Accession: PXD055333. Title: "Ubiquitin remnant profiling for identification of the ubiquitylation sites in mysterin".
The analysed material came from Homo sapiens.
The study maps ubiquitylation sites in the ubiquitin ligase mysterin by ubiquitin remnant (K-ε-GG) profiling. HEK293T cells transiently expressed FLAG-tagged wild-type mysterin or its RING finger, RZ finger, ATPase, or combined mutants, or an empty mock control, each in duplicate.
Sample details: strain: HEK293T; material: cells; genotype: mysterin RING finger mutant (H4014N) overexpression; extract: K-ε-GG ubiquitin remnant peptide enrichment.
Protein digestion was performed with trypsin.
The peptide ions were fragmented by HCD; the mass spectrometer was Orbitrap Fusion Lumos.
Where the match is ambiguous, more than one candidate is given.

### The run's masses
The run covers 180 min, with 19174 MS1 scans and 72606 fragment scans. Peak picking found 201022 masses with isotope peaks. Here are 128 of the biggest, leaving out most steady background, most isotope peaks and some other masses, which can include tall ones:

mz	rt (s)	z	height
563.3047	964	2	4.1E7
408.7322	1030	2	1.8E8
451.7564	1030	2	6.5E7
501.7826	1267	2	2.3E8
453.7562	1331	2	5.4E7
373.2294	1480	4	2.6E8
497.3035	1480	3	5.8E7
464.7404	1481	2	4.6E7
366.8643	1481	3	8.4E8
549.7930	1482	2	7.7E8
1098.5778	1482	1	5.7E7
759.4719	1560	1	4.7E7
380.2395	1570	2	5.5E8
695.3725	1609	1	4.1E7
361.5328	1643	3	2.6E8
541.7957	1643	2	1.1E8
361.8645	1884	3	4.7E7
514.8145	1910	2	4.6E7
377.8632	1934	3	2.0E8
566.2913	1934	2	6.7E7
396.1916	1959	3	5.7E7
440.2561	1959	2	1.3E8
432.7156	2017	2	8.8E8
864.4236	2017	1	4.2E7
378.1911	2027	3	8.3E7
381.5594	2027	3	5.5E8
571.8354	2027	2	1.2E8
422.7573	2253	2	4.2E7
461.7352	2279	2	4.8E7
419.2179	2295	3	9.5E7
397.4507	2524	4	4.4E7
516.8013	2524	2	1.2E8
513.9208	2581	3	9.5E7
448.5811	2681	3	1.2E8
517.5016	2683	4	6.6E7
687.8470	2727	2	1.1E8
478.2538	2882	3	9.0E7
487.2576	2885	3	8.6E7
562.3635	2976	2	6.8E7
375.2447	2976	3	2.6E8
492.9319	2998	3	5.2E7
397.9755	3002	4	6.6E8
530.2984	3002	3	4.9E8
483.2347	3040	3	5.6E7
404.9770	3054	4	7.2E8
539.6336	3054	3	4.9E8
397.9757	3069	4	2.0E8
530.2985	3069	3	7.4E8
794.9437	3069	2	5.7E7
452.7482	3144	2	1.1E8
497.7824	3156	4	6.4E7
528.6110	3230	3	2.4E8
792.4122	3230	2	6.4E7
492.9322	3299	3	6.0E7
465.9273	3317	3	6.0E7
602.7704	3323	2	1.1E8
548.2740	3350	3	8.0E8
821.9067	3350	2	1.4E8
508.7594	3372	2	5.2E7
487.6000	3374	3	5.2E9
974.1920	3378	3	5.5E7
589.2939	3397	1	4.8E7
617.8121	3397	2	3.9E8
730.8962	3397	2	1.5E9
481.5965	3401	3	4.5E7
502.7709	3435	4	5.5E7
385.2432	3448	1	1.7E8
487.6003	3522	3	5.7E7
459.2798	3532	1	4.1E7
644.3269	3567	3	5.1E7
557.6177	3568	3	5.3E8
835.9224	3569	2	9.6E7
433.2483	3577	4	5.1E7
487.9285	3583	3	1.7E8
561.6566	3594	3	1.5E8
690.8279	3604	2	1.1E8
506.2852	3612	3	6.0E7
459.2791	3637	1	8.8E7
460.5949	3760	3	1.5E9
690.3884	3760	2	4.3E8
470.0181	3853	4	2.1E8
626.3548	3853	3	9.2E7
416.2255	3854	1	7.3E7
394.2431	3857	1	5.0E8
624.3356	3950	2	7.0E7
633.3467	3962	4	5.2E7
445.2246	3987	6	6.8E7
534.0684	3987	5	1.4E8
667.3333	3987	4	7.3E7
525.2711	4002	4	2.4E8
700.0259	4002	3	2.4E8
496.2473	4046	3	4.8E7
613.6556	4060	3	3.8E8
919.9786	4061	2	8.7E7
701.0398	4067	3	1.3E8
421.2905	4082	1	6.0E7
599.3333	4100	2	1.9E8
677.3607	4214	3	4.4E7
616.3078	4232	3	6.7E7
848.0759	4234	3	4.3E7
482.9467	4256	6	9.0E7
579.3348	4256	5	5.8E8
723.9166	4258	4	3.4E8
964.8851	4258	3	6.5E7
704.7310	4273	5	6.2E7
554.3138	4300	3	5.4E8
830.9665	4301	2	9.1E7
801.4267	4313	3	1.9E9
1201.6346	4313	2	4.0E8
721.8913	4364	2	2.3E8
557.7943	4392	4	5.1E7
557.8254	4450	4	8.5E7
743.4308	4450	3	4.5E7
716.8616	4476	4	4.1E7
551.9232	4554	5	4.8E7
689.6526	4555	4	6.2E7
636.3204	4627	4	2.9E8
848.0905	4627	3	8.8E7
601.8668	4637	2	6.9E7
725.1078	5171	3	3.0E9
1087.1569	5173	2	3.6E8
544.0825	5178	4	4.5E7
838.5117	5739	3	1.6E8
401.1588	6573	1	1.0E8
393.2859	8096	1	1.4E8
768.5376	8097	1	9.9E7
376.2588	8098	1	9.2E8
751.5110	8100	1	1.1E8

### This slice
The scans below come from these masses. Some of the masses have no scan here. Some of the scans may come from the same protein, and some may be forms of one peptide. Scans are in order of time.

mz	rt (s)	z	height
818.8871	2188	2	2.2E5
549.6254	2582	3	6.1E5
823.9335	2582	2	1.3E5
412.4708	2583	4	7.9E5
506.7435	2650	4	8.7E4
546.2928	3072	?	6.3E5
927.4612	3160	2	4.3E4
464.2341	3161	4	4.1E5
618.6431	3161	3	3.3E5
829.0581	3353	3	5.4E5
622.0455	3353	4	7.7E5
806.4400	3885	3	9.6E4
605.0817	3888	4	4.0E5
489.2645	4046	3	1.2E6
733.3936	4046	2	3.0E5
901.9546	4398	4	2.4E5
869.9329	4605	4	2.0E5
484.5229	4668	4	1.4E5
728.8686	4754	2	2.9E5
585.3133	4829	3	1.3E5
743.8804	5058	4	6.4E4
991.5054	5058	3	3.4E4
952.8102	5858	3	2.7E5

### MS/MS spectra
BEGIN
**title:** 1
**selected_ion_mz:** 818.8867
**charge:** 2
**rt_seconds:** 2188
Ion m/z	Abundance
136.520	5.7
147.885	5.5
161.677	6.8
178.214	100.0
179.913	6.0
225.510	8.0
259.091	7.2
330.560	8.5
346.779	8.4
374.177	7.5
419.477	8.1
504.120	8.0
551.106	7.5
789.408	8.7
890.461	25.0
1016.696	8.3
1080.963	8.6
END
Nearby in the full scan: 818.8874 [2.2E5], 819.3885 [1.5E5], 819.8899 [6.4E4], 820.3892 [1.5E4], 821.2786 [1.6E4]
Ranking:
- EEASGSSVTAEEAK(gg)K [weak, 55%]
- EEASGSSVTAEEAKK(gg) [very weak, 5%]
Protein: X-ray repair cross-complementing protein 5 (XRCC5, P13010), if the peptide is right
What each peak is (first sequence): 890.461 y7+; 789.408 y6+; 259.091 b2+

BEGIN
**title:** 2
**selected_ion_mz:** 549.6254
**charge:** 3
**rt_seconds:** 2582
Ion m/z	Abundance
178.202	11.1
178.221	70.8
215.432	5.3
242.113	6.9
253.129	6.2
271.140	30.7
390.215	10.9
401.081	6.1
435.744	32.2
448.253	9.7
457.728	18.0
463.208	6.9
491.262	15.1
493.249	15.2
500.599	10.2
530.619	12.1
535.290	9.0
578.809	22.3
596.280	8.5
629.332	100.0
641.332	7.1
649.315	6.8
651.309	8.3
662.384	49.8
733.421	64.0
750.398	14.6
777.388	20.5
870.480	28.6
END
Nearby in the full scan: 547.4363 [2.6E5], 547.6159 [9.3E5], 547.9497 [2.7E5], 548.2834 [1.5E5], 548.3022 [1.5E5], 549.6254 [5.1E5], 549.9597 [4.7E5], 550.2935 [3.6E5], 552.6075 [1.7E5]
Ranking:
- FK(gg)TSAQHALTSVSR [very strong, 99%]
Protein: C-X-C chemokine receptor type 4 (CXCR4, P61073)
What each peak is: 629.332 y12++; 733.421 y7+; 662.384 y6+; 435.744 y8++; 870.480 y8+; 578.809 y11++; 777.388 b6+; 457.728 b7++; 493.249 b8++; 491.262 b3+; 750.398 y13++; 390.215 b2+; 448.253 y4+; 535.290 y10++

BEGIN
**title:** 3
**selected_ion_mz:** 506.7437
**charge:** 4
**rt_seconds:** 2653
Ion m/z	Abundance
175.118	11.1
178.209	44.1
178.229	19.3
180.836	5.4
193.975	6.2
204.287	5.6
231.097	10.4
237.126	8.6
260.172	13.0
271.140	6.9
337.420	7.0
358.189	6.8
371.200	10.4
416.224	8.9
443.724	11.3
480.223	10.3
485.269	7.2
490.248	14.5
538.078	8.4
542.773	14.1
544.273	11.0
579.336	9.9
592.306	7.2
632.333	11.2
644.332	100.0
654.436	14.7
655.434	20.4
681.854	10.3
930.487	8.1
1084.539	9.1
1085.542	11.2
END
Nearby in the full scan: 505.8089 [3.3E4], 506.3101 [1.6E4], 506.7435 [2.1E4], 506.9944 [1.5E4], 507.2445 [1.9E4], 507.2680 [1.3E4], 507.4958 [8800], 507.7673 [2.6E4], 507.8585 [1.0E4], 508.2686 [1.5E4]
Ranking:
- YTEFYHVPTHSDASK(gg)K [weak, 60%]
- YTEFYHVPTHSDASKK(gg) [very weak, 10%]
Protein: PDZ and LIM domain protein 5 (PDLIM5, Q96HC4), if the peptide is right
What each peak is (first sequence): 644.332 y5-H2O+; 542.773 y9++; 443.724 y7++; 1085.542 y9+ isotope; 544.273 y13+++; 1084.539 y9+; 237.126 a2+; 592.306 y10++

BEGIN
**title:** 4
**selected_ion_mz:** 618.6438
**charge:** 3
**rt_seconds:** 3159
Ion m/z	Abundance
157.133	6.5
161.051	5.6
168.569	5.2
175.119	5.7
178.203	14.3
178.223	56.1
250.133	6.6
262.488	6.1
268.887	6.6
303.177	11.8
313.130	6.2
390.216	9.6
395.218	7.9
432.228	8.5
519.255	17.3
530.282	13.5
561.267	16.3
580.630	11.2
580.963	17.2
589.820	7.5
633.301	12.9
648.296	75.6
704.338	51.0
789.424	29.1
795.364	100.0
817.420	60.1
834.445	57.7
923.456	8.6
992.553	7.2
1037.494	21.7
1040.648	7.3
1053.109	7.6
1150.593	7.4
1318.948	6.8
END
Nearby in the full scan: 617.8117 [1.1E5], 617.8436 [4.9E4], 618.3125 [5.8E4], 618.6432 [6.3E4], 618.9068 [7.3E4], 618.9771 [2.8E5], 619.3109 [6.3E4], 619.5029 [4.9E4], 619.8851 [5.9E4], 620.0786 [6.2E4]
Ranking:
- AFREEAIK(gg)FSEEQR [very strong, 99%]
Protein: X-ray repair cross-complementing protein 5 (XRCC5, P13010)
What each peak is: 795.364 y6+; 648.296 y5+; 817.420 b7+; 704.338 b6+; 789.424 a7+; 1037.494 y7+; 519.255 y7++; 561.267 y4+; 530.282 b8++; 633.301 b5+; 303.177 y2+; 390.216 K(gg)F internal; 1150.593 y8+; 175.119 y1+

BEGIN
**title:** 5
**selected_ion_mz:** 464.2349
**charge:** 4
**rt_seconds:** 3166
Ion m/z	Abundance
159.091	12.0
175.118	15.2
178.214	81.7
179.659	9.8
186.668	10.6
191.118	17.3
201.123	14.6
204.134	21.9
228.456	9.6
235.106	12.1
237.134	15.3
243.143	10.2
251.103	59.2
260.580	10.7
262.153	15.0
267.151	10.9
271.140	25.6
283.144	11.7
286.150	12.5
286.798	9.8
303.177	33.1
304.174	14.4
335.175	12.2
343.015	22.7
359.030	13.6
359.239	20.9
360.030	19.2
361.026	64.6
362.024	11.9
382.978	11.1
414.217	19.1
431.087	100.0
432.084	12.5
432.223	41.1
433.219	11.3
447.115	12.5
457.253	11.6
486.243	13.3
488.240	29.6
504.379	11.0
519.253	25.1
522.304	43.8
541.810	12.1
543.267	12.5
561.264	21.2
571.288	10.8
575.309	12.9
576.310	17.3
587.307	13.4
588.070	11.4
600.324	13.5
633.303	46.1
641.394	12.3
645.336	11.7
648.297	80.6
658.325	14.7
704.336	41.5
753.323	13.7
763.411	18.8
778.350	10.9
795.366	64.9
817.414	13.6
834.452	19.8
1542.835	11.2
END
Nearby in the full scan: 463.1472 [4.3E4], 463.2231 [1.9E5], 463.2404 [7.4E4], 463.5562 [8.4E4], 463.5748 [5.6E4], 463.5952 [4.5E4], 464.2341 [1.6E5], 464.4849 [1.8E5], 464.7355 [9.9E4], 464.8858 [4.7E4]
Same neutral mass as scan 4, in a different charge state and at about the same time. The peaks in common include scan 4's b6+, b7+, y1+, y2+, y4+, y5+, y6+ and y7++.
Ranking:
- AFREEAIK(gg)FSEEQR [very strong, 99%]
Protein: X-ray repair cross-complementing protein 5 (XRCC5, P13010)
What each peak is: 648.297 y5+; 795.366 y6+; 633.303 b5+; 704.336 b6+; 432.223 y3+; 303.177 y2+; 519.253 y7++; 561.264 y4+; 414.217 y3-H2O+; 191.118 a2+; 175.118 y1+; 817.414 b7+; 486.243 b4-H2O+; 286.150 y2-NH3+; 433.219 FRE internal; 778.350 y6-NH3+

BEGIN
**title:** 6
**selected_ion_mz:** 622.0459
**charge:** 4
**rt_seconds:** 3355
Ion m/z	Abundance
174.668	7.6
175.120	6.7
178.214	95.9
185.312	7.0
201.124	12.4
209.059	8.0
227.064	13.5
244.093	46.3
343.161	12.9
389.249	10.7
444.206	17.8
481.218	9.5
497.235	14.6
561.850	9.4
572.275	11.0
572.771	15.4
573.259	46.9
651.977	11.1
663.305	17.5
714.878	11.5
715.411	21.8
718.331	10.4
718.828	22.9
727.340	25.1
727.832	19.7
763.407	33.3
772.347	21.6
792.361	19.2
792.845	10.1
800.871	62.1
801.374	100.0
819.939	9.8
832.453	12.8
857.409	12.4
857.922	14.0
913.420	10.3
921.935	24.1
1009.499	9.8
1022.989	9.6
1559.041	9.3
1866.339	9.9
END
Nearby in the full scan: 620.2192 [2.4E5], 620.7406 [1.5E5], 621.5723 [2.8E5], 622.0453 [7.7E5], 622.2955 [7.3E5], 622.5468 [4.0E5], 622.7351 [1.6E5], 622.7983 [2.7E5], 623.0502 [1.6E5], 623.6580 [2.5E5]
Ranking:
- DQVTAQEIFQDNHEDGPTAK(gg)K [strong, 95%]
- DQVTAQEIFQDNHEDGPTAKK(gg) [very weak, 5%]
Protein: X-ray repair cross-complementing protein 5 (XRCC5, P13010)
What each peak is (first sequence): 801.374 y13++ isotope; 800.871 y13++; 244.093 b2+; 727.340 y12++; 921.935 y15++; 718.828 y12-NH3++; 715.411 y6+; 772.347 b7+; 792.361 y13-NH3++; 444.206 b4+; 663.305 y11++; 497.235 b5-H2O+; 227.064 b2-NH3+; 343.161 b3+; 201.124 VT internal; 857.409 y14++; 389.249 y2+; 718.331 y12-H2O++; 913.420 y15-NH3++

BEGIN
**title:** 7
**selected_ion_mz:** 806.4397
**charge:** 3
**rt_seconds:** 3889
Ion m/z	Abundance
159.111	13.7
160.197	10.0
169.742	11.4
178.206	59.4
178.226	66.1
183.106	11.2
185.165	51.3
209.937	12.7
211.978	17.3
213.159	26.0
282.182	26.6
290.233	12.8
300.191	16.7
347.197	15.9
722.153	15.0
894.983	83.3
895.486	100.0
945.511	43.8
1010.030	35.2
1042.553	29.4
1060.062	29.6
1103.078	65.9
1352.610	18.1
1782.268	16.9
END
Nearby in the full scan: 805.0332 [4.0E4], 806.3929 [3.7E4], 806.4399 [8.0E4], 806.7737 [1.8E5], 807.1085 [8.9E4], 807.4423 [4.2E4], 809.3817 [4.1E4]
Ranking:
- VLSVETPLSIQAHPNK(gg)ELAEK [strong, 90%]
Protein: Mannose-6-phosphate isomerase (MPI, P34949)
What each peak is: 895.486 y15++ isotope; 894.983 y15++; 1103.078 y19++; 185.165 a2+; 1010.030 y17++; 1042.553 y8+; 282.182 b3-H2O+; 213.159 b2+; 300.191 b3+; 347.197 y3+

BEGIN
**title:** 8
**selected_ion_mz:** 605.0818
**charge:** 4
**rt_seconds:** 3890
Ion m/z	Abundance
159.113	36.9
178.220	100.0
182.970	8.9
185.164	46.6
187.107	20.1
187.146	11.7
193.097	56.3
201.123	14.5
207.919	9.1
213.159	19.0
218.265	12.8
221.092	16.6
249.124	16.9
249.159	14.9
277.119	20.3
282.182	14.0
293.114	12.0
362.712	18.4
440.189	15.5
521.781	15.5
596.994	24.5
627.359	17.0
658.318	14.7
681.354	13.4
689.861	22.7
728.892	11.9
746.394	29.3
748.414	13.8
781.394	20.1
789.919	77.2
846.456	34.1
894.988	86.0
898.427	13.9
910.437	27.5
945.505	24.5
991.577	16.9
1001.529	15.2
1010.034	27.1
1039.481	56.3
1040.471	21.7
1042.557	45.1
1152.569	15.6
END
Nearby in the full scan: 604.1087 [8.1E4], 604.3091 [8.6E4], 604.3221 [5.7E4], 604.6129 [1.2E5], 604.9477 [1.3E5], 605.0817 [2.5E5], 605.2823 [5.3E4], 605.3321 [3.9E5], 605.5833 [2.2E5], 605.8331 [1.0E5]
Same neutral mass as scan 7, at another charge and at about the same time. A modification may sit on another residue here, which would move the fragments between the two sites. Shared peaks include scan 7's b2+, y8+, y15++ and y17++.
Ranking:
- VLSVETPLSIQAHPNKELAEK(gg) [weak, 55%]
- VLSVETPLSIQAHPNK(gg)ELAEK [very weak, 35%]
Protein: Mannose-6-phosphate isomerase (MPI, P34949)
What each peak is (first sequence): 894.988 y15++; 789.919 y13++; 185.164 a2+; 1042.557 y8+; 159.113 SV-CO internal; 846.456 y14++; 1010.034 y17++; 596.994 y15+++; 945.505 y7+; 689.861 y11++; 187.107 SV internal; 213.159 b2+; 521.781 y8++; 201.123 LS internal; 282.182 b3-H2O+

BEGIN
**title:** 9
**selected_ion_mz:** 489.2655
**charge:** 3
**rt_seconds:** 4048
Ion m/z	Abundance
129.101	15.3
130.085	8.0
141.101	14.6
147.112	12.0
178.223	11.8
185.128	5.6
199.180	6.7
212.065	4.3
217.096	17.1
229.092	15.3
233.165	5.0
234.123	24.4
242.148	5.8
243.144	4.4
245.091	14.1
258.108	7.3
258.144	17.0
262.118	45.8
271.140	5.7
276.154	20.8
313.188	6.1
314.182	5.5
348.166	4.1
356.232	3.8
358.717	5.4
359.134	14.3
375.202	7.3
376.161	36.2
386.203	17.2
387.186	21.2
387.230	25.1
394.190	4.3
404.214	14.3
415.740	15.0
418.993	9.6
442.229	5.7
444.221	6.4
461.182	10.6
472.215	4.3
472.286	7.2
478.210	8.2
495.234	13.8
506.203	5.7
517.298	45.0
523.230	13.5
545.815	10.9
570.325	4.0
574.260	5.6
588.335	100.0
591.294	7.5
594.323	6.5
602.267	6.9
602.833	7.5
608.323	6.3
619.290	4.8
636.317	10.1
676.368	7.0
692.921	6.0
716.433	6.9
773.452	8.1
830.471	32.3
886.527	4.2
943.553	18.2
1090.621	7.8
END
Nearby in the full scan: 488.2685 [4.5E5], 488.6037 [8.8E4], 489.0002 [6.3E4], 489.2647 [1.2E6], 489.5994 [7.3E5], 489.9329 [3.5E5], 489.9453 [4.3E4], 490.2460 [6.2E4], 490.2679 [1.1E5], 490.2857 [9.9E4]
Ranking:
- FNNFLK(gg)ALQEK [very strong, 99%]
Protein: X-ray repair cross-complementing protein 5 (XRCC5, P13010)
What each peak is: 588.335 y5+; 262.118 b2+; 517.298 y4+; 376.161 b3+; 830.471 y6+; 234.123 a2+; 387.186 y3-NH3+; 276.154 y2+; 943.553 y7+; 386.203 y3-H2O+; 258.144 y2-H2O+; 229.092 NN internal; 129.101 y1-H2O+; 415.740 y6++; 404.214 y3+; 359.134 b3-NH3+; 245.091 b2-NH3+; 495.234 a4+; 523.230 b4+; 147.112 y1+; 545.815 y8++; 636.317 b5+; 130.085 y1-NH3+; 1090.621 y8+; 602.833 y9++; 375.202 NFL internal; 258.108 QE internal; 472.286 y7++; 594.323 y9-NH3++; 313.188 ALQ internal; 242.148 LQ internal; 442.229 ALQE internal; 506.203 b4-NH3+; 185.128 AL internal; 314.182 K(gg)A internal; 619.290 b5-NH3+; 348.166 a3+; 570.325 y5-H2O+; 356.232 LK(gg) internal

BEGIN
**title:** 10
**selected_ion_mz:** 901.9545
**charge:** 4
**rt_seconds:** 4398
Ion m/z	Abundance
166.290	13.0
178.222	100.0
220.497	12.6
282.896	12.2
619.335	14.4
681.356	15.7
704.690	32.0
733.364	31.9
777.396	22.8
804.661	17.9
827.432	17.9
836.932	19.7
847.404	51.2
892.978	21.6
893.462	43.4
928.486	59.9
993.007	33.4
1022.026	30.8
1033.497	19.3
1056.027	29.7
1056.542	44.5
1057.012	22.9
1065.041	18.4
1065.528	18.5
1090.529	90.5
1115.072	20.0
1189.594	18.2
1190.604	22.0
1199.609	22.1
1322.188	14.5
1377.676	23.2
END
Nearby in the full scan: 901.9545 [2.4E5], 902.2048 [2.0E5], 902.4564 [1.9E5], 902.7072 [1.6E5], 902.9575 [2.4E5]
Ranking:
- K(gg)LKTEQGGAHFSVSSLAEGSVTSVGSVNPAENFR [weak, 50%]
- KLK(gg)TEQGGAHFSVSSLAEGSVTSVGSVNPAENFR [weak, 40%]
Protein: X-ray repair cross-complementing protein 5 (XRCC5, P13010)
What each peak is (first sequence): 1090.529 y10+; 928.486 b17++; 847.404 y7+; 993.007 b18++; 733.364 y6+; 1056.027 b20-H2O++; 1377.676 y13+; 1199.609 b23-H2O++; 1190.604 y11+ isotope; 892.978 b16++; 1033.497 y9+; 1065.041 b20++; 1189.594 y11+; 827.432 b15-H2O++; 681.356 b19+++; 619.335 b17+++

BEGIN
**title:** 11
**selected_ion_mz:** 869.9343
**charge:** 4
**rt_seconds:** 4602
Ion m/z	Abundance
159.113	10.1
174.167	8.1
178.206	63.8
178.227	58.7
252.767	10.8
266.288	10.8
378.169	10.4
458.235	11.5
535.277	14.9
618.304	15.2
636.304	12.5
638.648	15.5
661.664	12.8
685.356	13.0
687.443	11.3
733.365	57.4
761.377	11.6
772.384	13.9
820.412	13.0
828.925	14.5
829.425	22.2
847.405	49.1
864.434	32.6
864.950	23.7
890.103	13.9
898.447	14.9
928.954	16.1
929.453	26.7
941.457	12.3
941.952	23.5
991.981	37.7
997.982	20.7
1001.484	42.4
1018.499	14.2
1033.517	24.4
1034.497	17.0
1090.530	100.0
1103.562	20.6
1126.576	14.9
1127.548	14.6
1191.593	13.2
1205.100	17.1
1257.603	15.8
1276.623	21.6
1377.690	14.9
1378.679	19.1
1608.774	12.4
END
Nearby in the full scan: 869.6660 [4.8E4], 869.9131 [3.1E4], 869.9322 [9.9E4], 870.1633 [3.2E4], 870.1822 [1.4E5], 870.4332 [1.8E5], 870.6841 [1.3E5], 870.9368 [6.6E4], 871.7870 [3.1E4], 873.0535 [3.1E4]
Ranking:
- LK(gg)TEQGGAHFSVSSLAEGSVTSVGSVNPAENFR [strong, 90%]
Protein: X-ray repair cross-complementing protein 5 (XRCC5, P13010)
What each peak is: 1090.530 y10+; 733.365 y6+; 847.405 y7+; 991.981 b19-H2O++; 864.434 b16++; 929.453 y8-NH3+; 1033.517 y9+; 829.425 b15++ isotope; 1276.623 y12+; 928.954 b17++; 1257.603 b25-NH3++; 638.648 b18+++; 618.304 y5-H2O+; 1377.690 y13+; 828.925 b15++; 1018.499 b9-H2O+; 772.384 b14++; 820.412 b15-NH3++; 685.356 b12++; 636.304 y5+

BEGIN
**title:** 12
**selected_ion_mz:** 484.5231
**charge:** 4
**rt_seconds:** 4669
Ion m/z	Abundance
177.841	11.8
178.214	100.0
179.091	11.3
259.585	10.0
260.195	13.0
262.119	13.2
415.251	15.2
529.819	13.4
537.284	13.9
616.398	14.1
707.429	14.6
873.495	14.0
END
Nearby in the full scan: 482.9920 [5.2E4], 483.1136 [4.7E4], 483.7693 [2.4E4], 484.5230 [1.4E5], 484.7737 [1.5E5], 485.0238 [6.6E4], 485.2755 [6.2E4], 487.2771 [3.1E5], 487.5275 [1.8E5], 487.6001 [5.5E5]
Relative to scan 9, the neutral mass is about 469.29 Da heavier. The peaks in common include scan 9's b2+. Shifted by that mass: scan 9's y1+ to 616.398 (y5+ here), y3+ to 873.495 (y7+ here).
Ranking:
- FNNFLK(gg)ALQEKVEIK [strong, 85%]
- FNNFLKALQEK(gg)VEIK [very weak, 5%]
Protein: X-ray repair cross-complementing protein 5 (XRCC5, P13010)
What each peak is (first sequence): 616.398 y5+; 873.495 y7+; 262.119 b2+; 260.195 y2+

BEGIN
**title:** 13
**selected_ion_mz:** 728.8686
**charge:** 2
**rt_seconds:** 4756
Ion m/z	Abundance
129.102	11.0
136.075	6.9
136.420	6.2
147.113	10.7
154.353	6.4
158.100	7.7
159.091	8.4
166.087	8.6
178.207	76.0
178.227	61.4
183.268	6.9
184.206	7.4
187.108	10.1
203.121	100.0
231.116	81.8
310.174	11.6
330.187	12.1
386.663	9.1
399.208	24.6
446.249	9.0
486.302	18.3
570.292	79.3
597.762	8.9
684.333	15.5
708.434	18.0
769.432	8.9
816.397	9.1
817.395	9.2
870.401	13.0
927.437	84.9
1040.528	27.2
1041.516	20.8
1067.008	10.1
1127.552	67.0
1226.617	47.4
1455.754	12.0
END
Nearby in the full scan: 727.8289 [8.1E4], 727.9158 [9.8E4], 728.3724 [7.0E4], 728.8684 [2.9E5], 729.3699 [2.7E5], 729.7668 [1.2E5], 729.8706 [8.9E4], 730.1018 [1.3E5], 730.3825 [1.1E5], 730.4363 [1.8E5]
Ranking:
- MVVSIGWNPYYK [very strong, 99%]
Protein: Riboflavin kinase (RFK, Q969G6)
What each peak is: 203.121 a2+; 927.437 y7+; 231.116 b2+; 570.292 y4+; 1127.552 y9+; 1226.617 y10+; 1040.528 y8+; 399.208 b4-H2O+; 684.333 y5+; 870.401 y6+; 330.187 b3+; 310.174 y2+; 129.102 y1-H2O+; 147.113 y1+; 187.108 VS internal; 159.091 W immonium; 136.075 Y immonium

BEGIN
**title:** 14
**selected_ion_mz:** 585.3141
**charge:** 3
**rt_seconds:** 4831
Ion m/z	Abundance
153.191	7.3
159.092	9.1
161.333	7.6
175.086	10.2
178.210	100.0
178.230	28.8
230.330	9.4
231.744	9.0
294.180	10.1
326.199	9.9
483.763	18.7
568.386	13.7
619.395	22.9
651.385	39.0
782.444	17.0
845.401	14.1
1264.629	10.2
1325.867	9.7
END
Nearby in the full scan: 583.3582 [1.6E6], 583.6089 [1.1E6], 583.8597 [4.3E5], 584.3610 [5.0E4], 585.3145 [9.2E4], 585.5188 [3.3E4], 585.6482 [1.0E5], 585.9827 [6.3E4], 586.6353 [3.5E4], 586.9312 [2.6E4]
Ranking:
- VK(gg)DTFNGNLPFLFK [weak, 60%]
Protein: Mannose-6-phosphate isomerase (MPI, P34949), if the peptide is right
What each peak is: 651.385 y5+; 294.180 y2+; 326.199 y5++

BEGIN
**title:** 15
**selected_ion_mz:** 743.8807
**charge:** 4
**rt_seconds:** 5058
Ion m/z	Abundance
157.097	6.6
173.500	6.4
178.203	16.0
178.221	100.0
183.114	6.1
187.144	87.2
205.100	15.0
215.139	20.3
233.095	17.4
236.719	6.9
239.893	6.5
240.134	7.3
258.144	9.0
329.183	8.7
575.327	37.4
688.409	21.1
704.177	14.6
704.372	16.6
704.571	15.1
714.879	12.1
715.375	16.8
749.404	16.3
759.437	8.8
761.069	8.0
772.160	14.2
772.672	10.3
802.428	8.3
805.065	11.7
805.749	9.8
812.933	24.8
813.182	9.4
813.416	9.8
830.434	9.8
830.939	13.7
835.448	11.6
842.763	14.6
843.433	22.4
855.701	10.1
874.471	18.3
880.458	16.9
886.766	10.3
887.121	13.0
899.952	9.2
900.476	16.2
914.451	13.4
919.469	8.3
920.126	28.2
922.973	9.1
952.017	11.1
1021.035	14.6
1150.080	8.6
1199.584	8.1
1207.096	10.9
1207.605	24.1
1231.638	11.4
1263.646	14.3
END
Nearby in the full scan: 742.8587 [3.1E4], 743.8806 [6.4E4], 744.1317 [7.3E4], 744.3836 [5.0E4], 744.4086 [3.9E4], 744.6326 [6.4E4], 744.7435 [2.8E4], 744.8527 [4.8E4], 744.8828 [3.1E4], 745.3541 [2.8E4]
Ranking:
- TITMLDEQK(gg)EQLNRIEEGLDQINK [strong, 85%]
- TITMLDEQKEQLNRIEEGLDQINK(gg) [very weak, 5%]
Protein: Synaptosomal-associated protein 23 (SNAP23, O00161)
What each peak is (first sequence): 187.144 a2+; 920.126 y22+++; 1207.605 y19++ isotope; 215.139 b2+; 715.375 y12++ isotope; 842.763 y20+++; 1021.035 y16++; 1263.646 y20++; 714.879 y12++; 805.065 y19+++; 835.448 y14++; 1207.096 y19++; 899.952 y15++

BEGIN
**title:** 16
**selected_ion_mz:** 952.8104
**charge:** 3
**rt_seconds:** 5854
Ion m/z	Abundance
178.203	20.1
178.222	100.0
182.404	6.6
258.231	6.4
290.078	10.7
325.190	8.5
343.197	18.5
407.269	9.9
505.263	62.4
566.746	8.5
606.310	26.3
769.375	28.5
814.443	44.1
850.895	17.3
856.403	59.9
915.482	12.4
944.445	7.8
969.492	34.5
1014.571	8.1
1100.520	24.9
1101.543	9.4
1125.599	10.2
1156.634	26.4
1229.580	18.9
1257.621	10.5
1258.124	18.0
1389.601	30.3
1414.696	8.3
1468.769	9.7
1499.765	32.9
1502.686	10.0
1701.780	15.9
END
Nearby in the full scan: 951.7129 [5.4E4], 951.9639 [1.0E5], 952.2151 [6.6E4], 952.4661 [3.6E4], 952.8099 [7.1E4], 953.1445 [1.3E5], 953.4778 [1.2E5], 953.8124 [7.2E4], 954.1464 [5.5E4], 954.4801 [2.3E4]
Ranking:
- AGLTPK(gg)FIDVPTLC(cam)EMLSYTPSSSK [strong, 90%]
Protein: Mannose-6-phosphate isomerase (MPI, P34949)
What each peak is: 505.263 y5+; 856.403 y8+; 814.443 PK(gg)FIDV internal; 969.492 y9+; 1389.601 y12+; 769.375 y7+; 1156.634 b10+; 606.310 y6+; 1100.520 y10+; 1229.580 y11+; 343.197 b4+; 1258.124 y21++ isotope; 850.895 y15++; 290.078 C(cam)E internal; 1257.621 y21++; 1502.686 y13+; 325.190 b4-H2O+

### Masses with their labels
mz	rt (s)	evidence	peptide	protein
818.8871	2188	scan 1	EEASGSSVTAEEAK(gg)K (uncertain)	XRCC5, if the peptide is right
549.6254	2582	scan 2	FK(gg)TSAQHALTSVSR	CXCR4
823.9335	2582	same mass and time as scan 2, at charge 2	FK(gg)TSAQHALTSVSR	CXCR4
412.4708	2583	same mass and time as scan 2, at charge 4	FK(gg)TSAQHALTSVSR	CXCR4
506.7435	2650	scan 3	YTEFYHVPTHSDASK(gg)K (uncertain)	PDLIM5, if the peptide is right
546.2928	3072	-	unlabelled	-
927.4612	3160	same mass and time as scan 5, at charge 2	AFREEAIK(gg)FSEEQR	XRCC5
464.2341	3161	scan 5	AFREEAIK(gg)FSEEQR	XRCC5
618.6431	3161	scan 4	AFREEAIK(gg)FSEEQR	XRCC5
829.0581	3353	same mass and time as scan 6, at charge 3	DQVTAQEIFQDNHEDGPTAK(gg)K (site uncertain)	XRCC5
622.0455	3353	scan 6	DQVTAQEIFQDNHEDGPTAK(gg)K (site uncertain)	XRCC5
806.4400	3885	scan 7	VLSVETPLSIQAHPNK(gg)ELAEK	MPI
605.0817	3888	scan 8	VLSVETPLSIQAHPNKELAEK(gg) (site uncertain)	MPI
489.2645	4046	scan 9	FNNFLK(gg)ALQEK	XRCC5
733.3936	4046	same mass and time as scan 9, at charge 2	FNNFLK(gg)ALQEK	XRCC5
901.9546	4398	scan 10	K(gg)LKTEQGGAHFSVSSLAEGSVTSVGSVNPAENFR (site uncertain)	XRCC5
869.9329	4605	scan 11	LK(gg)TEQGGAHFSVSSLAEGSVTSVGSVNPAENFR	XRCC5
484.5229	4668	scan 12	FNNFLK(gg)ALQEKVEIK (site uncertain)	XRCC5
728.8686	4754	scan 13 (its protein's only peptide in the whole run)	MVVSIGWNPYYK	RFK (rests on one peptide)
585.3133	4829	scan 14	VK(gg)DTFNGNLPFLFK (uncertain)	MPI, if the peptide is right
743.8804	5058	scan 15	TITMLDEQK(gg)EQLNRIEEGLDQINK (site uncertain)	SNAP23
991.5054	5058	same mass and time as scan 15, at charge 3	TITMLDEQK(gg)EQLNRIEEGLDQINK (site uncertain)	SNAP23
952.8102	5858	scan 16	AGLTPK(gg)FIDVPTLC(cam)EMLSYTPSSSK	MPI

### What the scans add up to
- Scans 4, 5, 6, 9, 10, 11 and 12: 6 peptides of X-ray repair cross-complementing protein 5 (XRCC5, P13010). These scans cover residues 546-599 and 641-669 of its 732 residues. Scan 1 may belong here too.
- Scans 7, 8 and 16: 2 peptides of Mannose-6-phosphate isomerase (MPI, P34949). These scans cover residues 100-120 and 296-320 of its 423 residues. Scan 14 may belong here too.